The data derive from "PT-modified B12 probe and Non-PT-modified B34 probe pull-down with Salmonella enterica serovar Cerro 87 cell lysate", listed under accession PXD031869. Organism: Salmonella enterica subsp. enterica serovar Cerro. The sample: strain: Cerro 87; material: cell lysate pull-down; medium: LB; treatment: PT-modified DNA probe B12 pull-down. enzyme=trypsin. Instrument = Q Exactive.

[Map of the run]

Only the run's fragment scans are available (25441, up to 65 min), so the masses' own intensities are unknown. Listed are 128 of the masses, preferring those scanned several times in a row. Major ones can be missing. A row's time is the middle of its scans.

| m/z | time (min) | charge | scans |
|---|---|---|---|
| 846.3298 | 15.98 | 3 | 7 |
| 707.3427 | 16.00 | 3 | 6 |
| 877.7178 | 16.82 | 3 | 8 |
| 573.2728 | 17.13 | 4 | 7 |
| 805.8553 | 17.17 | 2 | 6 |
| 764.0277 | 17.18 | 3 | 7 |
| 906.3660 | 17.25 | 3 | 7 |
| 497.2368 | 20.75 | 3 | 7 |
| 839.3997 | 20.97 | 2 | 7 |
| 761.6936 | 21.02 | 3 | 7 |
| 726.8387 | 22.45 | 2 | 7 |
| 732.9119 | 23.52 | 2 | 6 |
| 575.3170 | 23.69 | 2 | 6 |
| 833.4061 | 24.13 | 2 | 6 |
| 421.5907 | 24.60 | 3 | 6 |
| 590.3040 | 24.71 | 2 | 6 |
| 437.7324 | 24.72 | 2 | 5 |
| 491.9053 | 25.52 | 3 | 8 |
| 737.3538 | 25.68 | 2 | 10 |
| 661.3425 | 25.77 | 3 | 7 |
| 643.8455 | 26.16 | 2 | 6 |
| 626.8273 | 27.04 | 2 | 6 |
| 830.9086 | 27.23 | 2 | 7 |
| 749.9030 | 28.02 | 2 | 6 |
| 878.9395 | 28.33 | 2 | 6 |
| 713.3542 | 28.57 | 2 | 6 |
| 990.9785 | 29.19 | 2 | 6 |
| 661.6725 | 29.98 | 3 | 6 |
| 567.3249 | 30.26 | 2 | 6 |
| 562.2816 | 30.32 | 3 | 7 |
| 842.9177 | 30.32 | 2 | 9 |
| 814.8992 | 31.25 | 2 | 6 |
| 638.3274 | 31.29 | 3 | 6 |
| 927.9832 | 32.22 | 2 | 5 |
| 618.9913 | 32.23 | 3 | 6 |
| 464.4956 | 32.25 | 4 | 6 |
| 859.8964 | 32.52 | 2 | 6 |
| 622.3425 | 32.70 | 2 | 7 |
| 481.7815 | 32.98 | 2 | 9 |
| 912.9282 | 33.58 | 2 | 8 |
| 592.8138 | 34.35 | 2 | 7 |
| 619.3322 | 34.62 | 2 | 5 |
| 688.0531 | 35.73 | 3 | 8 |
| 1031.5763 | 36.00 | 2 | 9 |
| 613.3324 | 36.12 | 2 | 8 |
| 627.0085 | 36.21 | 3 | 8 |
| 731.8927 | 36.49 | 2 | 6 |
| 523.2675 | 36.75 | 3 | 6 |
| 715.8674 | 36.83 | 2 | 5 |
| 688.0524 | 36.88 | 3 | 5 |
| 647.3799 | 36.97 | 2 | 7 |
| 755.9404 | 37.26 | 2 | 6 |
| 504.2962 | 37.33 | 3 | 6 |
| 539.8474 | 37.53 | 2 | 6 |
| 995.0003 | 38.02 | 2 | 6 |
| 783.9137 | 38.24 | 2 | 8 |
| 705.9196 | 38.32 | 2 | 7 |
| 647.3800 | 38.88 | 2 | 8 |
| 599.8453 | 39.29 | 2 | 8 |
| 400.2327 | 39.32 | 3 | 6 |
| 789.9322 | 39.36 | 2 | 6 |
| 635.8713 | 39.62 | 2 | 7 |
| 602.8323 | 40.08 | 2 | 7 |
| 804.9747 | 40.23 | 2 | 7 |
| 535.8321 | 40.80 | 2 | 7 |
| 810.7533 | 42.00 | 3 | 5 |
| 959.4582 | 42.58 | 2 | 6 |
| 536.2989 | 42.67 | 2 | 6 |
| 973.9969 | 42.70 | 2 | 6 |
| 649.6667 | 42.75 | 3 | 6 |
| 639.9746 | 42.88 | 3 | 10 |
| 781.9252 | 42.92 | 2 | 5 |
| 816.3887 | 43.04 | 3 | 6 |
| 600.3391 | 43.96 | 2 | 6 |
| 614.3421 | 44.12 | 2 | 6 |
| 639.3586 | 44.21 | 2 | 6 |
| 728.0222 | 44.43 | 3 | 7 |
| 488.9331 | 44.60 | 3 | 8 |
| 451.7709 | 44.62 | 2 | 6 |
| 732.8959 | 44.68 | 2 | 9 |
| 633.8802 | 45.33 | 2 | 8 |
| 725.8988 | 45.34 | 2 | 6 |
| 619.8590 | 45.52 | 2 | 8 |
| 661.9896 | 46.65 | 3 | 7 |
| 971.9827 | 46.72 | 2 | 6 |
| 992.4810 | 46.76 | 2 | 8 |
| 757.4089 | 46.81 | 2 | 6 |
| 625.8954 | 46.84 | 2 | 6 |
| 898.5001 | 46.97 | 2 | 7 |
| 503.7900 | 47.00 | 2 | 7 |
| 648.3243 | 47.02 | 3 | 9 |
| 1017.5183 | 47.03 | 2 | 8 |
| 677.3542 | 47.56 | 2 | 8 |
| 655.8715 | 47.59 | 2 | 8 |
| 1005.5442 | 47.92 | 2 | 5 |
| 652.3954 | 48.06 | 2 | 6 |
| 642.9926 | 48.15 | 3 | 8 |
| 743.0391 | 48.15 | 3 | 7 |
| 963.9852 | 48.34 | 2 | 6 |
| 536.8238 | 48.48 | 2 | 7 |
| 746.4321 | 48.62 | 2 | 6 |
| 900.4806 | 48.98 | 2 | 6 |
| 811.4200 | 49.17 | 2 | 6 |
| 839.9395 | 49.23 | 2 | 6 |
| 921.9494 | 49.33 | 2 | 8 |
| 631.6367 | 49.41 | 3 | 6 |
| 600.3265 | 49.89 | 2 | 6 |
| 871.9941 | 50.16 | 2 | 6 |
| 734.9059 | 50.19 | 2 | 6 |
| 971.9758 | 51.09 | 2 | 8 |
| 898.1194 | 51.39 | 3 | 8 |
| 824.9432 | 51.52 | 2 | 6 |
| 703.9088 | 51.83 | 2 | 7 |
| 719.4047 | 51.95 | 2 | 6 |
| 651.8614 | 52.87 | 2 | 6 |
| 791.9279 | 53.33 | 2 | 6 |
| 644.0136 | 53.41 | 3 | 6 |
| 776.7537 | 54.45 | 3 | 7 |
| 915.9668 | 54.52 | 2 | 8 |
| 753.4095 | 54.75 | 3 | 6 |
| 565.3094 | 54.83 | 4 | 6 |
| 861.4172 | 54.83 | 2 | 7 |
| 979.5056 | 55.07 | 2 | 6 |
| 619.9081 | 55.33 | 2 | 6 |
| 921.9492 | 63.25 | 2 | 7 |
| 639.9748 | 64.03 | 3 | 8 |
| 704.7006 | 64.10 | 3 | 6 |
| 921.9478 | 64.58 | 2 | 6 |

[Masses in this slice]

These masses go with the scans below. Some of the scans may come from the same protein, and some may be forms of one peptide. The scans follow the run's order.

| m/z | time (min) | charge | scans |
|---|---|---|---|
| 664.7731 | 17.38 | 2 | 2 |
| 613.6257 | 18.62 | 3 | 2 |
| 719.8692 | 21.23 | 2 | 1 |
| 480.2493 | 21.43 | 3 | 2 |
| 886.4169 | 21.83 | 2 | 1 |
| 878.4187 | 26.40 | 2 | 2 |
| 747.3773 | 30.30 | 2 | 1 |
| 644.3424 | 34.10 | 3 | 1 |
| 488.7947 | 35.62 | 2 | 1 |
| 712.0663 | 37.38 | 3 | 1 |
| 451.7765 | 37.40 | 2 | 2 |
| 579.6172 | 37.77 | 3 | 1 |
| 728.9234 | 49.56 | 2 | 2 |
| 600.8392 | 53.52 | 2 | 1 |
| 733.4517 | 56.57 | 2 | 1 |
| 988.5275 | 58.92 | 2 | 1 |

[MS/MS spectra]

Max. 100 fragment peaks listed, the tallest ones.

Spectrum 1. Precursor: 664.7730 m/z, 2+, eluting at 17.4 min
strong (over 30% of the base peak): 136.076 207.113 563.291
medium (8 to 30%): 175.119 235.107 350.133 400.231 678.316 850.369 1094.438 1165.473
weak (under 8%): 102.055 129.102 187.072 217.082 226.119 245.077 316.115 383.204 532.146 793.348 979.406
First choice: YADEGDDYPQR [confident]
Source protein: Ferrochelatase (hemH, P37408)
Marked peaks:
175.119: y1+
400.231: y3+
563.291: y4+
678.316: y5+
793.348: y6+
850.369: y7+
979.406: y8+
1094.438: y9+
1165.473: y10+
235.107: b2+
350.133: b3+
383.204: y3-NH3+
207.113: a2+
187.072: int(AD)
217.082: int(DE-CO)
226.119: int(PQ)
245.077: int(DE)
316.115: int(ADE)
102.055: imm E
136.076: imm Y

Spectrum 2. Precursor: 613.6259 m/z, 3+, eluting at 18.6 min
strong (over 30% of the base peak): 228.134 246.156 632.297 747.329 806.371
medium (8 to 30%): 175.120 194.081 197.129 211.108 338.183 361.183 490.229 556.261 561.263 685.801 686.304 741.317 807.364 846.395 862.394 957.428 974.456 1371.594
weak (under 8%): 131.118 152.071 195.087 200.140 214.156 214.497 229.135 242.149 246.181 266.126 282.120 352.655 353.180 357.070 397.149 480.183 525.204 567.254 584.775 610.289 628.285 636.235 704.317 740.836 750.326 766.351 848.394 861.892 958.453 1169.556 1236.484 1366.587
First choice: VQLQDSGHQVDAAEDAR [confident]
Source protein: Virulence transcriptional regulatory protein PhoP (phoP, P0DM78)
Marked peaks:
175.120: y1+
246.156: y2+
361.183: y3+
490.229: y4+
561.263: y5+
632.297: y6+
747.329: y7+
846.395: y8+
974.456: y9+
556.261: y10++
584.775: y11++
628.285: y12++
685.801: y13++
806.371: y15++
228.134: b2+
957.428: y9-NH3+
741.317: y14-NH3++
861.892: y16-NH3++
211.108: b2-NH3+
848.394: b8-NH3+
200.140: a2+
195.087: int(GH)
214.156: int(QL-CO)
242.149: int(QL)
266.126: int(HQ)
282.120: int(SGH)
397.149: int(DSGH)
686.304: y13++ 13C
862.394: y16-NH3++ 13C

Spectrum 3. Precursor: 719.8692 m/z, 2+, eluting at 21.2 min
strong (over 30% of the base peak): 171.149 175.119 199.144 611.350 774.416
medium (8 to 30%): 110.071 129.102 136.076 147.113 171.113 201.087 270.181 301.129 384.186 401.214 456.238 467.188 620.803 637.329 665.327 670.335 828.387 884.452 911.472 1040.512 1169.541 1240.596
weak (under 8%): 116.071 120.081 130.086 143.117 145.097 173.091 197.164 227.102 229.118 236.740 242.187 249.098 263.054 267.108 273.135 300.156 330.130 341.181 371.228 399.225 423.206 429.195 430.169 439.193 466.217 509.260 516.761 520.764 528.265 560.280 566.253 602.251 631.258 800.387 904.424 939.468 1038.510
First choice: VVAEEHYPLPER [confident]
Source protein: DNA-binding transcriptional regulator NagC (nagC, A0A2T9QAB2)
Marked peaks:
175.119: y1+
401.214: y3+
611.350: y5+
774.416: y6+
911.472: y7+
456.238: y7++
1040.512: y8+
520.764: y8++
1240.596: y10+
620.803: y10++
670.335: y11++
199.144: b2+
270.181: b3+
399.225: b4+
528.265: b5+
665.327: b6+
828.387: b7+
384.186: y3-NH3+
171.149: a2+
242.187: a3+
371.228: a4+
637.329: a6+
143.117: int(VA-CO)
171.113: int(VA)
173.091: int(AE-CO)
201.087: int(AE)
227.102: int(PE)
249.098: int(EH-H2O)
267.108: int(EH)
273.135: int(HY-CO)
300.156: int(VAE)
301.129: int(HY)
330.130: int(AEE)
429.195: int(VAEE)
430.169: int(EHY)
467.188: int(AEEH)
110.071: imm H
136.076: imm Y

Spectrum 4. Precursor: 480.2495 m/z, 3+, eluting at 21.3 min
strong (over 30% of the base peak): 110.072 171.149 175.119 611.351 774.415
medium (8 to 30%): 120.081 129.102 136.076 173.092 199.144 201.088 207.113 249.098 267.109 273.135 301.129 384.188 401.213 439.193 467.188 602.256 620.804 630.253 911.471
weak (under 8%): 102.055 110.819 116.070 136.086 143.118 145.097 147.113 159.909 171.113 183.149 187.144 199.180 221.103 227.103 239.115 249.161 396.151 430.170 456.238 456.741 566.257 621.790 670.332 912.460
The same neutral mass as scan 3, in a different charge state and at about the same time. The peaks in common include that scan's y1+, y3+, y5+, y6+, y7+, y7++, y10++ and y11++.
First choice: VVAEEHYPLPER [confident]
Source protein: DNA-binding transcriptional regulator NagC (nagC, A0A2T9QAB2)
Marked peaks:
175.119: y1+
401.213: y3+
611.351: y5+
774.415: y6+
911.471: y7+
456.238: y7++
620.804: y10++
670.332: y11++
199.144: b2+
384.188: y3-NH3+
171.149: a2+
143.118: int(VA-CO)
171.113: int(VA)
173.092: int(AE-CO)
201.088: int(AE)
227.103: int(PE)
239.115: int(EH-CO)
249.098: int(EH-H2O)
267.109: int(EH)
273.135: int(HY-CO)
301.129: int(HY)
396.151: int(EEH)
430.170: int(EHY)
467.188: int(AEEH)
102.055: imm E
110.072: imm H
136.076: imm Y
456.741: y7++ 13C

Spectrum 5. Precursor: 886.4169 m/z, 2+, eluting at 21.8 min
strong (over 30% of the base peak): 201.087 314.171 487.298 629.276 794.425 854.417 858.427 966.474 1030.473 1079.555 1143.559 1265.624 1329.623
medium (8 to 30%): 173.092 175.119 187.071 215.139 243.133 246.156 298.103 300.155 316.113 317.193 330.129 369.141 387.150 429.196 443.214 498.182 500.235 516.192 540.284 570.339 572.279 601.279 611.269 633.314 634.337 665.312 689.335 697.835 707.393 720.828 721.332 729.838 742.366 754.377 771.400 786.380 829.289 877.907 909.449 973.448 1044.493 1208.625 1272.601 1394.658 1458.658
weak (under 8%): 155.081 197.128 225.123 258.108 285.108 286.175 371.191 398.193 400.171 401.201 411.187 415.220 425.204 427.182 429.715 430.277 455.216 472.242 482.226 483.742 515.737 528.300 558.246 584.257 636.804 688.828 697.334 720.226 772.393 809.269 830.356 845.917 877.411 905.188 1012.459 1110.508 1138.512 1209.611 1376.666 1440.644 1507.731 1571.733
First choice: AEIEGEIGDSHM[Oxidation]GLAAR [confident]
Source protein: Protein RecA (recA, P65977)
Marked peaks:
175.119: y1+
246.156: y2+
317.193: y3+
430.277: y4+
487.298: y5+
634.337: y6+
771.400: y7+
858.427: y8+
429.715: y8++
973.448: y9+
1030.473: y10+
515.737: y10++
1143.559: y11+
572.279: y11++
1272.601: y12+
636.804: y12++
1329.623: y13+
665.312: y13++
1458.658: y14+
729.838: y14++
1571.733: y15+
786.380: y15++
201.087: b2+
314.171: b3+
443.214: b4+
500.235: b5+
629.276: b6+
742.366: b7+
1138.512: b11+
570.339: y6-CH4SO+
707.393: y7-CH4SO+
754.377: y7-NH3+
794.425: y8-CH4SO+
909.449: y9-CH4SO+
966.474: y10-CH4SO+
1012.459: y10-H2O+
483.742: y10-CH4SO++
1079.555: y11-CH4SO+
540.284: y11-CH4SO++
1265.624: y13-CH4SO+
633.314: y13-CH4SO++
1394.658: y14-CH4SO+
1440.644: y14-H2O+
697.835: y14-CH4SO++
720.828: y14-H2O++
721.332: y14-NH3++
425.204: b4-H2O+
482.226: b5-H2O+
611.269: b6-H2O+
173.092: a2+
286.175: a3+
415.220: a4+
472.242: a5+
601.279: a6+
1110.508: a11+
854.417: p-CH4SO++
877.411: p-H2O++
877.907: p-NH3++
187.071: int(EG)
215.139: int(EI-CO)
225.123: int(EI-H2O)
243.133: int(EI)
298.103: int(EGE-H2O)
300.155: int(IEG)
316.113: int(EGE)
429.196: int(EIEG)

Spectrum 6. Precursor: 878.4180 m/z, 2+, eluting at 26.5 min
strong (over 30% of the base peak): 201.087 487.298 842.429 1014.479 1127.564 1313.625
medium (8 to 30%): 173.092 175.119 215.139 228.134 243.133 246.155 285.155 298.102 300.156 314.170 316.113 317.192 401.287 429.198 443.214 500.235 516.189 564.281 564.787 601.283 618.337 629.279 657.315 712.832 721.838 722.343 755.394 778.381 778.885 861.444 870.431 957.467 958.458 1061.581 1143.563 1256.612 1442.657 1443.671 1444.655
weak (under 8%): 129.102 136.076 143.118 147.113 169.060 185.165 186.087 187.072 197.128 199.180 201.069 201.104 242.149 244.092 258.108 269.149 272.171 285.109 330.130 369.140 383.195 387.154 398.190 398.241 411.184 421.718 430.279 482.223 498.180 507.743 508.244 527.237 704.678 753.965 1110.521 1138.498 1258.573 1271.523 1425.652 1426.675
Compared with scan 5, this peptide measures about 16.00 Da lighter. The peaks in common include scan 5's b5+, b6+, b11+, y1+, y2+, y3+, y4+ and y5+. Moved by the same mass, divided by the ion's charge: scan 5's y6+ to 618.337, y7+ to 755.394, y8+ to 842.429, y8++ to 421.718, y9+ to 957.467.
First choice: AEIEGEIGDSHMGLAAR [confident]
Source protein: Protein RecA (recA, P65977)
Marked peaks:
175.119: y1+
246.155: y2+
317.192: y3+
430.279: y4+
487.298: y5+
618.337: y6+
755.394: y7+
842.429: y8+
421.718: y8++
957.467: y9+
1014.479: y10+
507.743: y10++
1127.564: y11+
564.281: y11++
1256.612: y12+
1313.625: y13+
657.315: y13++
1442.657: y14+
721.838: y14++
778.381: y15++
201.087: b2+
314.170: b3+
443.214: b4+
500.235: b5+
629.279: b6+
1138.498: b11+
1425.652: y14-NH3+
712.832: y14-H2O++
482.223: b5-H2O+
173.092: a2+
601.283: a6+
169.060: int(EG-H2O)
187.072: int(EG)
215.139: int(EI-CO)
242.149: int(GLA)
243.133: int(EI)
298.102: int(EGE-H2O)
300.156: int(IEG)
316.113: int(EGE)
429.198: int(EIEG)
564.787: y11++ 13C
722.343: y14++ 13C
778.885: y15++ 13C
1443.671: y14+ 13C

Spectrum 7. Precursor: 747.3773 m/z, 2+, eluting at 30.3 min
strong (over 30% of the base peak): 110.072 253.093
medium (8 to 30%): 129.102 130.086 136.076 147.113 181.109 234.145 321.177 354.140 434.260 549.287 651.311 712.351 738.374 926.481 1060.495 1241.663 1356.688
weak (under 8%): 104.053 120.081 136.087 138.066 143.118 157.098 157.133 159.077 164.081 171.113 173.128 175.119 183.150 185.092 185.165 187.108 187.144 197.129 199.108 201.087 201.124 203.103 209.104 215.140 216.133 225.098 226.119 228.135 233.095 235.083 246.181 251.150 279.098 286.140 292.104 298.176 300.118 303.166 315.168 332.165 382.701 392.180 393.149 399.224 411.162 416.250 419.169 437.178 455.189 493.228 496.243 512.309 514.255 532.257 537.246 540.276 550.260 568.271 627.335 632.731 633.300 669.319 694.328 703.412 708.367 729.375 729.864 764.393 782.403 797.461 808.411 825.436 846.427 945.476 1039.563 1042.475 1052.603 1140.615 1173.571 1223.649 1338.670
First choice: HDTTLTLYDLSSK [confident]
Source protein: DNA-binding transcriptional regulator NagC (nagC, A0A2T9QAB2)
Marked peaks:
147.113: y1+
234.145: y2+
321.177: y3+
434.260: y4+
549.287: y5+
712.351: y6+
825.436: y7+
926.481: y8+
1039.563: y9+
1140.615: y10+
1241.663: y11+
1356.688: y12+
253.093: b2+
354.140: b3+
455.189: b4+
568.271: b5+
669.319: b6+
782.403: b7+
1060.495: b9+
1173.571: b10+
129.102: y1-H2O+
130.086: y1-NH3+
216.133: y2-H2O+
303.166: y3-H2O+
416.250: y4-H2O+
532.257: y5-NH3+
808.411: y7-NH3+
1223.649: y11-H2O+
1338.670: y12-H2O+
235.083: b2-H2O+
437.178: b4-H2O+
550.260: b5-H2O+
651.311: b6-H2O+
764.393: b7-H2O+
382.701: b7-H2O++
1042.475: b9-H2O+
225.098: a2+
540.276: a5+
738.374: p-H2O++
173.128: int(LS-CO)
185.092: int(TT-H2O)
187.144: int(TL-CO)
197.129: int(TL-H2O)
201.124: int(LS)
203.103: int(TT)
215.140: int(TL)
279.098: int(YD)
392.180: int(LYD)
493.228: int(TLYD)
110.072: imm H
136.076: imm Y

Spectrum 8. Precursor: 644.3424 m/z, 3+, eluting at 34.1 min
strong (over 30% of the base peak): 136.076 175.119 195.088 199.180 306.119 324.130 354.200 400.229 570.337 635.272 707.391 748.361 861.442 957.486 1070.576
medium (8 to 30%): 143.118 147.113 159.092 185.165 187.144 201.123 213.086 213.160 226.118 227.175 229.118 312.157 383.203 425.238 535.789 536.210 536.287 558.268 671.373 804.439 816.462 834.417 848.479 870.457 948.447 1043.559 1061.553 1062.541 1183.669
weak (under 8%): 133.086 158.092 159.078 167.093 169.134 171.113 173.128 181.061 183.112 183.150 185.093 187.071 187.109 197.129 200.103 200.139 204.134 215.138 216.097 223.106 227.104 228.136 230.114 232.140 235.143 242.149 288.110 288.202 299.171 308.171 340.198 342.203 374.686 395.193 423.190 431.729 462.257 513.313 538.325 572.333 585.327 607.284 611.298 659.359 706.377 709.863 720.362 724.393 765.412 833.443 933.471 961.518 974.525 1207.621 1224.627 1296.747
First choice: HGEPDVLLLSYHGIPQR [confident]
Source protein: Ferrochelatase (hemH, P37408)
Marked peaks:
175.119: y1+
400.229: y3+
513.313: y4+
570.337: y5+
707.391: y6+
354.200: y6++
870.457: y7+
957.486: y8+
1070.576: y9+
535.789: y9++
1183.669: y10+
1296.747: y11+
804.439: y14++
195.088: b2+
324.130: b3+
536.210: b5+
635.272: b6+
748.361: b7+
374.686: b7++
861.442: b8+
974.525: b9+
1061.553: b10+
1224.627: b11+
709.863: b13++
158.092: y1-NH3+
383.203: y3-NH3+
306.119: b3-H2O+
1043.559: b10-H2O+
167.093: a2+
607.284: a6+
720.362: a7+
143.118: int(GI-CO)
159.078: int(GE-CO)
171.113: int(GI)
173.128: int(LS-CO)
183.112: int(LS-H2O)
185.093: int(PD-CO)
185.165: int(VL-CO)
187.071: int(GE)
199.180: int(LL-CO)
201.123: int(LS)
213.086: int(PD)
213.160: int(VL)
226.118: int(PQ)
227.104: int(EP)
227.175: int(LL)
308.171: int(HGI)
312.157: int(PDV)
425.238: int(PDVL)
538.325: int(PDVLL)
136.076: imm Y

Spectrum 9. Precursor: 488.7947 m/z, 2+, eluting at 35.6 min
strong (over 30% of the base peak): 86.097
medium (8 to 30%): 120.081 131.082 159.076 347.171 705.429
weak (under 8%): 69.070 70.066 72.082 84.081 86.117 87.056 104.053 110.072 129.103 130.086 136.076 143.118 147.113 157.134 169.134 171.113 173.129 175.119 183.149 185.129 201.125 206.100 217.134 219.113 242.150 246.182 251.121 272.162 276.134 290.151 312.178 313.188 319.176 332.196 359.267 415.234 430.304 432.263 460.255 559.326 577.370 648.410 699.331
First choice: SAIGAFALVK [confident]
Source protein: DNA-binding transcriptional regulator NagC (nagC, A0A2T9QAB2)
Marked peaks:
147.113: y1+
246.182: y2+
359.267: y3+
430.304: y4+
577.370: y5+
648.410: y6+
705.429: y7+
159.076: b2+
272.162: b3+
129.103: y1-H2O+
130.086: y1-NH3+
131.082: a2+
143.118: int(IG-CO)
157.134: int(AI-CO)
171.113: int(IG)
185.129: int(AI)
219.113: int(AF)
242.150: int(AIG)
276.134: int(GAF)
290.151: int(AFA)
313.188: int(AIGA)
332.196: int(FAL)
347.171: int(GAFA)
72.082: imm V
84.081: imm K-NH3
86.097: imm L/I
120.081: imm F

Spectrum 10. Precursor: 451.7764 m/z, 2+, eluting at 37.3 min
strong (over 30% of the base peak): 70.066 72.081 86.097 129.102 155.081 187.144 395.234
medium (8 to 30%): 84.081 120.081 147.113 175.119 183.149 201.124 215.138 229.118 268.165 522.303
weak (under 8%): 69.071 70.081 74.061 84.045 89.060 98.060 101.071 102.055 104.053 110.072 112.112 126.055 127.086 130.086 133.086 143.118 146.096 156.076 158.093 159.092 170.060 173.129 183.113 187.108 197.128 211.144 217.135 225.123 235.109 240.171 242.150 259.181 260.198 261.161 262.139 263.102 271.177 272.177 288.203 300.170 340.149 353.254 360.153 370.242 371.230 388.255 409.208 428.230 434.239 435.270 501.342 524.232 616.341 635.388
First choice: IPGISFIR [confident]
Source protein: Ferrochelatase (hemH, P37408)
Marked peaks:
175.119: y1+
288.203: y2+
435.270: y3+
522.303: y4+
635.388: y5+
395.234: y7++
211.144: b2+
268.165: b3+
158.093: y1-NH3+
271.177: y2-NH3+
183.149: a2+
240.171: a3+
127.086: int(PG-CO)
155.081: int(PG)
173.129: int(IS-CO)
183.113: int(IS-H2O)
201.124: int(IS)
235.109: int(SF)
261.161: int(FI)
70.066: imm P
86.097: imm L/I
120.081: imm F

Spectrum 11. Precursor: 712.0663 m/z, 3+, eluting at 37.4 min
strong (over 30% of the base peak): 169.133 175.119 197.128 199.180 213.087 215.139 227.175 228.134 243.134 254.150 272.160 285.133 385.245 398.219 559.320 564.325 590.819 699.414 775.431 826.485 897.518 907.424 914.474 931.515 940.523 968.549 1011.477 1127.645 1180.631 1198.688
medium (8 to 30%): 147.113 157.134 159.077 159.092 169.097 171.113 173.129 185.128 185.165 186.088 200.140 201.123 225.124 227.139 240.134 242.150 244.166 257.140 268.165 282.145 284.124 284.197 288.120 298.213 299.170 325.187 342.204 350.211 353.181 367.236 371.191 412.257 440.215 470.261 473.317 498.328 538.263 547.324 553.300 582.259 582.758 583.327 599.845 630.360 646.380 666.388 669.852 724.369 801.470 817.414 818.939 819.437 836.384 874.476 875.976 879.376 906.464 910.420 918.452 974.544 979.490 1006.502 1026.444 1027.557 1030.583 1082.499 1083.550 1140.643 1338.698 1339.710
First choice: TGILLANLGTPDAPTPEAVKR [confident]
Source protein: Ferrochelatase (hemH, P37408)
Marked peaks:
175.119: y1+
473.317: y4+
699.414: y6+
350.211: y6++
897.518: y8+
968.549: y9+
1180.631: y11+
590.819: y11++
1338.698: y13+
669.852: y13++
818.939: y16++
159.077: b2+
272.160: b3+
385.245: b4+
498.328: b5+
254.150: b3-H2O+
367.236: b4-H2O+
666.388: b7-NH3+
244.166: a3+
284.124: int(PDA)
284.197: int(GIL)
298.213: int(LLA)
299.170: int(LAN)
412.257: int(LLAN)
819.437: y16++ 13C
1339.710: y13+ 13C

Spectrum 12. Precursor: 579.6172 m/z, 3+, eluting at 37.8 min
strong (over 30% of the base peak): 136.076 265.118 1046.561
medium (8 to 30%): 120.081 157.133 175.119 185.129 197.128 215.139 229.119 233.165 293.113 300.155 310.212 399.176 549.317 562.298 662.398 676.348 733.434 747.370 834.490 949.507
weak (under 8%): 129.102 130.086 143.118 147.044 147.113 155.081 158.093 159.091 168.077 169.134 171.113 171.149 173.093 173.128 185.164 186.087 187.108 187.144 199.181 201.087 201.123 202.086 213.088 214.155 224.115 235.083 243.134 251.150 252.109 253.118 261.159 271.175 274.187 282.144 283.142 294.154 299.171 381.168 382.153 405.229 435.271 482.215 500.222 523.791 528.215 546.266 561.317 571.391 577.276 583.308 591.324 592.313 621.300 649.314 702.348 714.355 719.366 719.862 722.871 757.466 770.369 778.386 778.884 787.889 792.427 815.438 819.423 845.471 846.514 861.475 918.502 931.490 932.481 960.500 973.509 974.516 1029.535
First choice: YEFNHPDTALNFIR [confident]
Source protein: LysR family transcriptional regulator (A6E75_17315, A0A2T9QCA0)
Marked peaks:
175.119: y1+
435.271: y3+
549.317: y4+
662.398: y5+
733.434: y6+
834.490: y7+
949.507: y8+
1046.561: y9+
592.313: y10++
722.871: y12++
293.113: b2+
158.093: y1-NH3+
271.175: y2-NH3+
931.490: y8-H2O+
932.481: y8-NH3+
1029.535: y9-NH3+
583.308: y10-H2O++
714.355: y12-NH3++
778.386: y13-H2O++
778.884: y13-NH3++
265.118: a2+
155.081: int(TA-H2O)
157.133: int(AL-CO)
173.093: int(TA)
185.129: int(AL)
213.088: int(PD)
224.115: int(NH-CO)
233.165: int(FI-CO)
252.109: int(NH)
261.159: int(FI)
299.171: int(ALN)
399.176: int(FNH)
120.081: imm F
136.076: imm Y

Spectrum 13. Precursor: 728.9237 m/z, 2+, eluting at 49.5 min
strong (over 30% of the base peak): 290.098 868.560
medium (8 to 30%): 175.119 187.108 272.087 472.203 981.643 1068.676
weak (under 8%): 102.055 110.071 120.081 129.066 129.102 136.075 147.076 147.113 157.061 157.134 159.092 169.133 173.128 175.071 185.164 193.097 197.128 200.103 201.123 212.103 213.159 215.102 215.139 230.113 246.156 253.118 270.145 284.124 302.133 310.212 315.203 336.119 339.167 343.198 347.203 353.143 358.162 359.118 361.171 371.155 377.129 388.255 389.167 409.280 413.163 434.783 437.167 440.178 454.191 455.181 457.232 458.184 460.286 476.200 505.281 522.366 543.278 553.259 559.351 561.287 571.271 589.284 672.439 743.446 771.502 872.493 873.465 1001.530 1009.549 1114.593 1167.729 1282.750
First choice: SSDVSLPVLVLTAR [confident]
Source protein: Virulence transcriptional regulatory protein PhoP (phoP, P0DM78)
Marked peaks:
175.119: y1+
246.156: y2+
347.203: y3+
460.286: y4+
559.351: y5+
672.439: y6+
771.502: y7+
868.560: y8+
434.783: y8++
981.643: y9+
1068.676: y10+
175.071: b2+
290.098: b3+
389.167: b4+
476.200: b5+
589.284: b6+
157.061: b2-H2O+
272.087: b3-H2O+
371.155: b4-H2O+
458.184: b5-H2O+
571.271: b6-H2O+
147.076: a2+
361.171: a4+
561.287: a6+
169.133: int(PV-CO)
173.128: int(SL-CO)
185.164: int(VL-CO)
187.108: int(VS)
197.128: int(PV)
201.123: int(SL)
213.159: int(VL)
215.102: int(DV)
215.139: int(LT)
284.124: int(SDV-H2O)
302.133: int(SDV)
310.212: int(LPV)
409.280: int(PVLV)
522.366: int(PVLVL)

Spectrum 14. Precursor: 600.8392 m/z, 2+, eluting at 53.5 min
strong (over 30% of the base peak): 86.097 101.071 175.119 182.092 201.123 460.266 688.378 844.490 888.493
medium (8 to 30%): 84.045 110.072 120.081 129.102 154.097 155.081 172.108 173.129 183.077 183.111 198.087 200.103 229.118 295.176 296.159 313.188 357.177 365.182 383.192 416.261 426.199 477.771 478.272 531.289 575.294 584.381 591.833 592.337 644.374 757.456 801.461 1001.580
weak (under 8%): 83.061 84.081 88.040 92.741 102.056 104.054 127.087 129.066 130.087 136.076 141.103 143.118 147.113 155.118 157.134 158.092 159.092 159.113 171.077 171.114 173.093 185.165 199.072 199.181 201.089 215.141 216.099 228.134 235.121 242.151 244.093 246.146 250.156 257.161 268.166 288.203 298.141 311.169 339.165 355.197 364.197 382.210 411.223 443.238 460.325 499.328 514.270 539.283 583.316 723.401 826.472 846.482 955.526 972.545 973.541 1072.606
First choice: QALSILDWVR [confident]
Source protein: Helix-turn-helix-type transcriptional regulator (A6E75_16840, A0A2T9QEJ2)
Marked peaks:
175.119: y1+
460.266: y3+
575.294: y4+
688.378: y5+
801.461: y6+
888.493: y7+
1001.580: y8+
1072.606: y9+
200.103: b2+
313.188: b3+
158.092: y1-NH3+
257.161: y2-NH3+
443.238: y3-NH3+
182.092: b2-H2O+
183.077: b2-NH3+
295.176: b3-H2O+
296.159: b3-NH3+
382.210: b4-H2O+
383.192: b4-NH3+
723.401: b7-H2O+
101.071: a1+
172.108: a2+
591.833: p-H2O++
173.129: int(LS-CO)
183.111: int(LS-H2O)
201.123: int(LS)
229.118: int(LD)
84.045: imm Q-NH3
86.097: imm L/I
88.040: imm D
159.092: imm W
592.337: p-H2O++ 13C

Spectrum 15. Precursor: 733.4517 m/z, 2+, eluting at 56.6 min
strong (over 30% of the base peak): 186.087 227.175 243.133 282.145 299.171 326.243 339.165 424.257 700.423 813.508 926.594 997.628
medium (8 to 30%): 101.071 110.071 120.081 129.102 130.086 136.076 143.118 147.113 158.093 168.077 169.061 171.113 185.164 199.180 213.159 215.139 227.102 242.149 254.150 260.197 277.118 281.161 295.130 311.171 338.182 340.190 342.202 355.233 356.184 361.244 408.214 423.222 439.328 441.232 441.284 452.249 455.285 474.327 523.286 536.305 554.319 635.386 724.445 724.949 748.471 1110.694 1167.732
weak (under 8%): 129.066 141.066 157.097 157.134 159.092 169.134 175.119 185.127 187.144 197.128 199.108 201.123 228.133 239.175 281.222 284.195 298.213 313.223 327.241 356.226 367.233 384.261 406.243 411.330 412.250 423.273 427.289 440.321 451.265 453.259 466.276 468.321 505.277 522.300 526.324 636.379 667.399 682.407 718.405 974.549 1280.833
First choice: QGLGIALLPELTLK [confident]
Source protein: LysR family transcriptional regulator (A6E75_17315, A0A2T9QCA0)
Marked peaks:
147.113: y1+
260.197: y2+
361.244: y3+
474.327: y4+
700.423: y6+
813.508: y7+
926.594: y8+
997.628: y9+
1167.732: y11+
186.087: b2+
299.171: b3+
129.102: y1-H2O+
130.086: y1-NH3+
682.407: y6-H2O+
455.285: y8-NH3++
168.077: b2-H2O+
169.061: b2-NH3+
281.161: b3-H2O+
282.145: b3-NH3+
338.182: b4-H2O+
339.165: b4-NH3+
451.265: b5-H2O+
452.249: b5-NH3+
522.300: b6-H2O+
523.286: b6-NH3+
635.386: b7-H2O+
748.471: b8-H2O+
101.071: a1+
158.093: a2+
724.445: p-H2O++
143.118: int(GL-CO)
157.134: int(IA-CO)
171.113: int(GL)
185.127: int(IA)
187.144: int(LT-CO)
197.128: int(LT-H2O)
199.108: int(PE-CO)
199.180: int(LL-CO)
215.139: int(LT)
227.102: int(PE)
227.175: int(LL)
228.133: int(GLG)
242.149: int(GIA)
243.133: int(EL)
284.195: int(LGI)
298.213: int(IAL)
355.233: int(LGIA)
441.232: int(PELT)
554.319: int(PELTL)
724.949: p-H2O++ 13C

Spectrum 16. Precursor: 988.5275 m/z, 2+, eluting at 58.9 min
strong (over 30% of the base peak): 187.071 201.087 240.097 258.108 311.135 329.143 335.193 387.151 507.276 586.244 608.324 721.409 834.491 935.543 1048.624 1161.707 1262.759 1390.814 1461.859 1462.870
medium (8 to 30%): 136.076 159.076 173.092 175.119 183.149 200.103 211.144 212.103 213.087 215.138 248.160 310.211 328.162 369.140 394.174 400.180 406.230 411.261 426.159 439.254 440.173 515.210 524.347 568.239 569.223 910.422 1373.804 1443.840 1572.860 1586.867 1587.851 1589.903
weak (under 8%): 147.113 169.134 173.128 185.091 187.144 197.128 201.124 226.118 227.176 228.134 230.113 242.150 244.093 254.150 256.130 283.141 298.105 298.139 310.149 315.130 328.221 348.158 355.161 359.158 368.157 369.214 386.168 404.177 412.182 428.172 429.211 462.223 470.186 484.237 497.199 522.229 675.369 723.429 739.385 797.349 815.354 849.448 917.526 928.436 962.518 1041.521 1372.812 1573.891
First choice: no peptide assigned

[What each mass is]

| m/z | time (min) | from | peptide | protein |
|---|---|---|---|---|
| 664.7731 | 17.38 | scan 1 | YADEGDDYPQR | hemH |
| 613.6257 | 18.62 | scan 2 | VQLQDSGHQVDAAEDAR | phoP |
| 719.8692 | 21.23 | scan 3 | VVAEEHYPLPER | nagC |
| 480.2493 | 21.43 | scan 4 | VVAEEHYPLPER | nagC |
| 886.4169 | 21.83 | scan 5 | AEIEGEIGDSHM[Oxidation]GLAAR | recA |
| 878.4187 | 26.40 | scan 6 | AEIEGEIGDSHMGLAAR | recA |
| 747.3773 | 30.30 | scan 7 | HDTTLTLYDLSSK | nagC |
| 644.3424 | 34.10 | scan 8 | HGEPDVLLLSYHGIPQR | hemH |
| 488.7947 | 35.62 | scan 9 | SAIGAFALVK | nagC |
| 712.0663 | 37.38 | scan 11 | TGILLANLGTPDAPTPEAVKR | hemH |
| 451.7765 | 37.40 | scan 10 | IPGISFIR | hemH |
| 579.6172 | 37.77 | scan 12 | YEFNHPDTALNFIR | LysR family transcriptional regulator (A0A2T9QCA0) |
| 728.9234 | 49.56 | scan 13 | SSDVSLPVLVLTAR | phoP |
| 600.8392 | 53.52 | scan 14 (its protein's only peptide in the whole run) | QALSILDWVR | Helix-turn-helix-type transcriptional regulator (A0A2T9QEJ2) (rests on one peptide) |
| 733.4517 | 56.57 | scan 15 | QGLGIALLPELTLK | LysR family transcriptional regulator (A0A2T9QCA0) |
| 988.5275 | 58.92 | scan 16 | unknown | - |

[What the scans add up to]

- Scans 1, 8, 10 and 11: 4 peptides of Ferrochelatase (hemH, P37408). These scans cover residues 6-26, 153-160 and 183-210 of its 320 residues.
- Scans 2 and 13: 2 peptides of Virulence transcriptional regulatory protein PhoP (phoP, P0DM78). These scans cover residues 19-35 and 69-82 of its 224 residues.
- Scans 3, 4, 7 and 9: 3 peptides of DNA-binding transcriptional regulator NagC (nagC, A0A2T9QAB2). These scans cover residues 96-120 and 382-391 of its 406 residues.
- Scans 12 and 15: 2 peptides of LysR family transcriptional regulator (A6E75_17315, A0A2T9QCA0). These scans cover residues 216-243 of its 292 residues.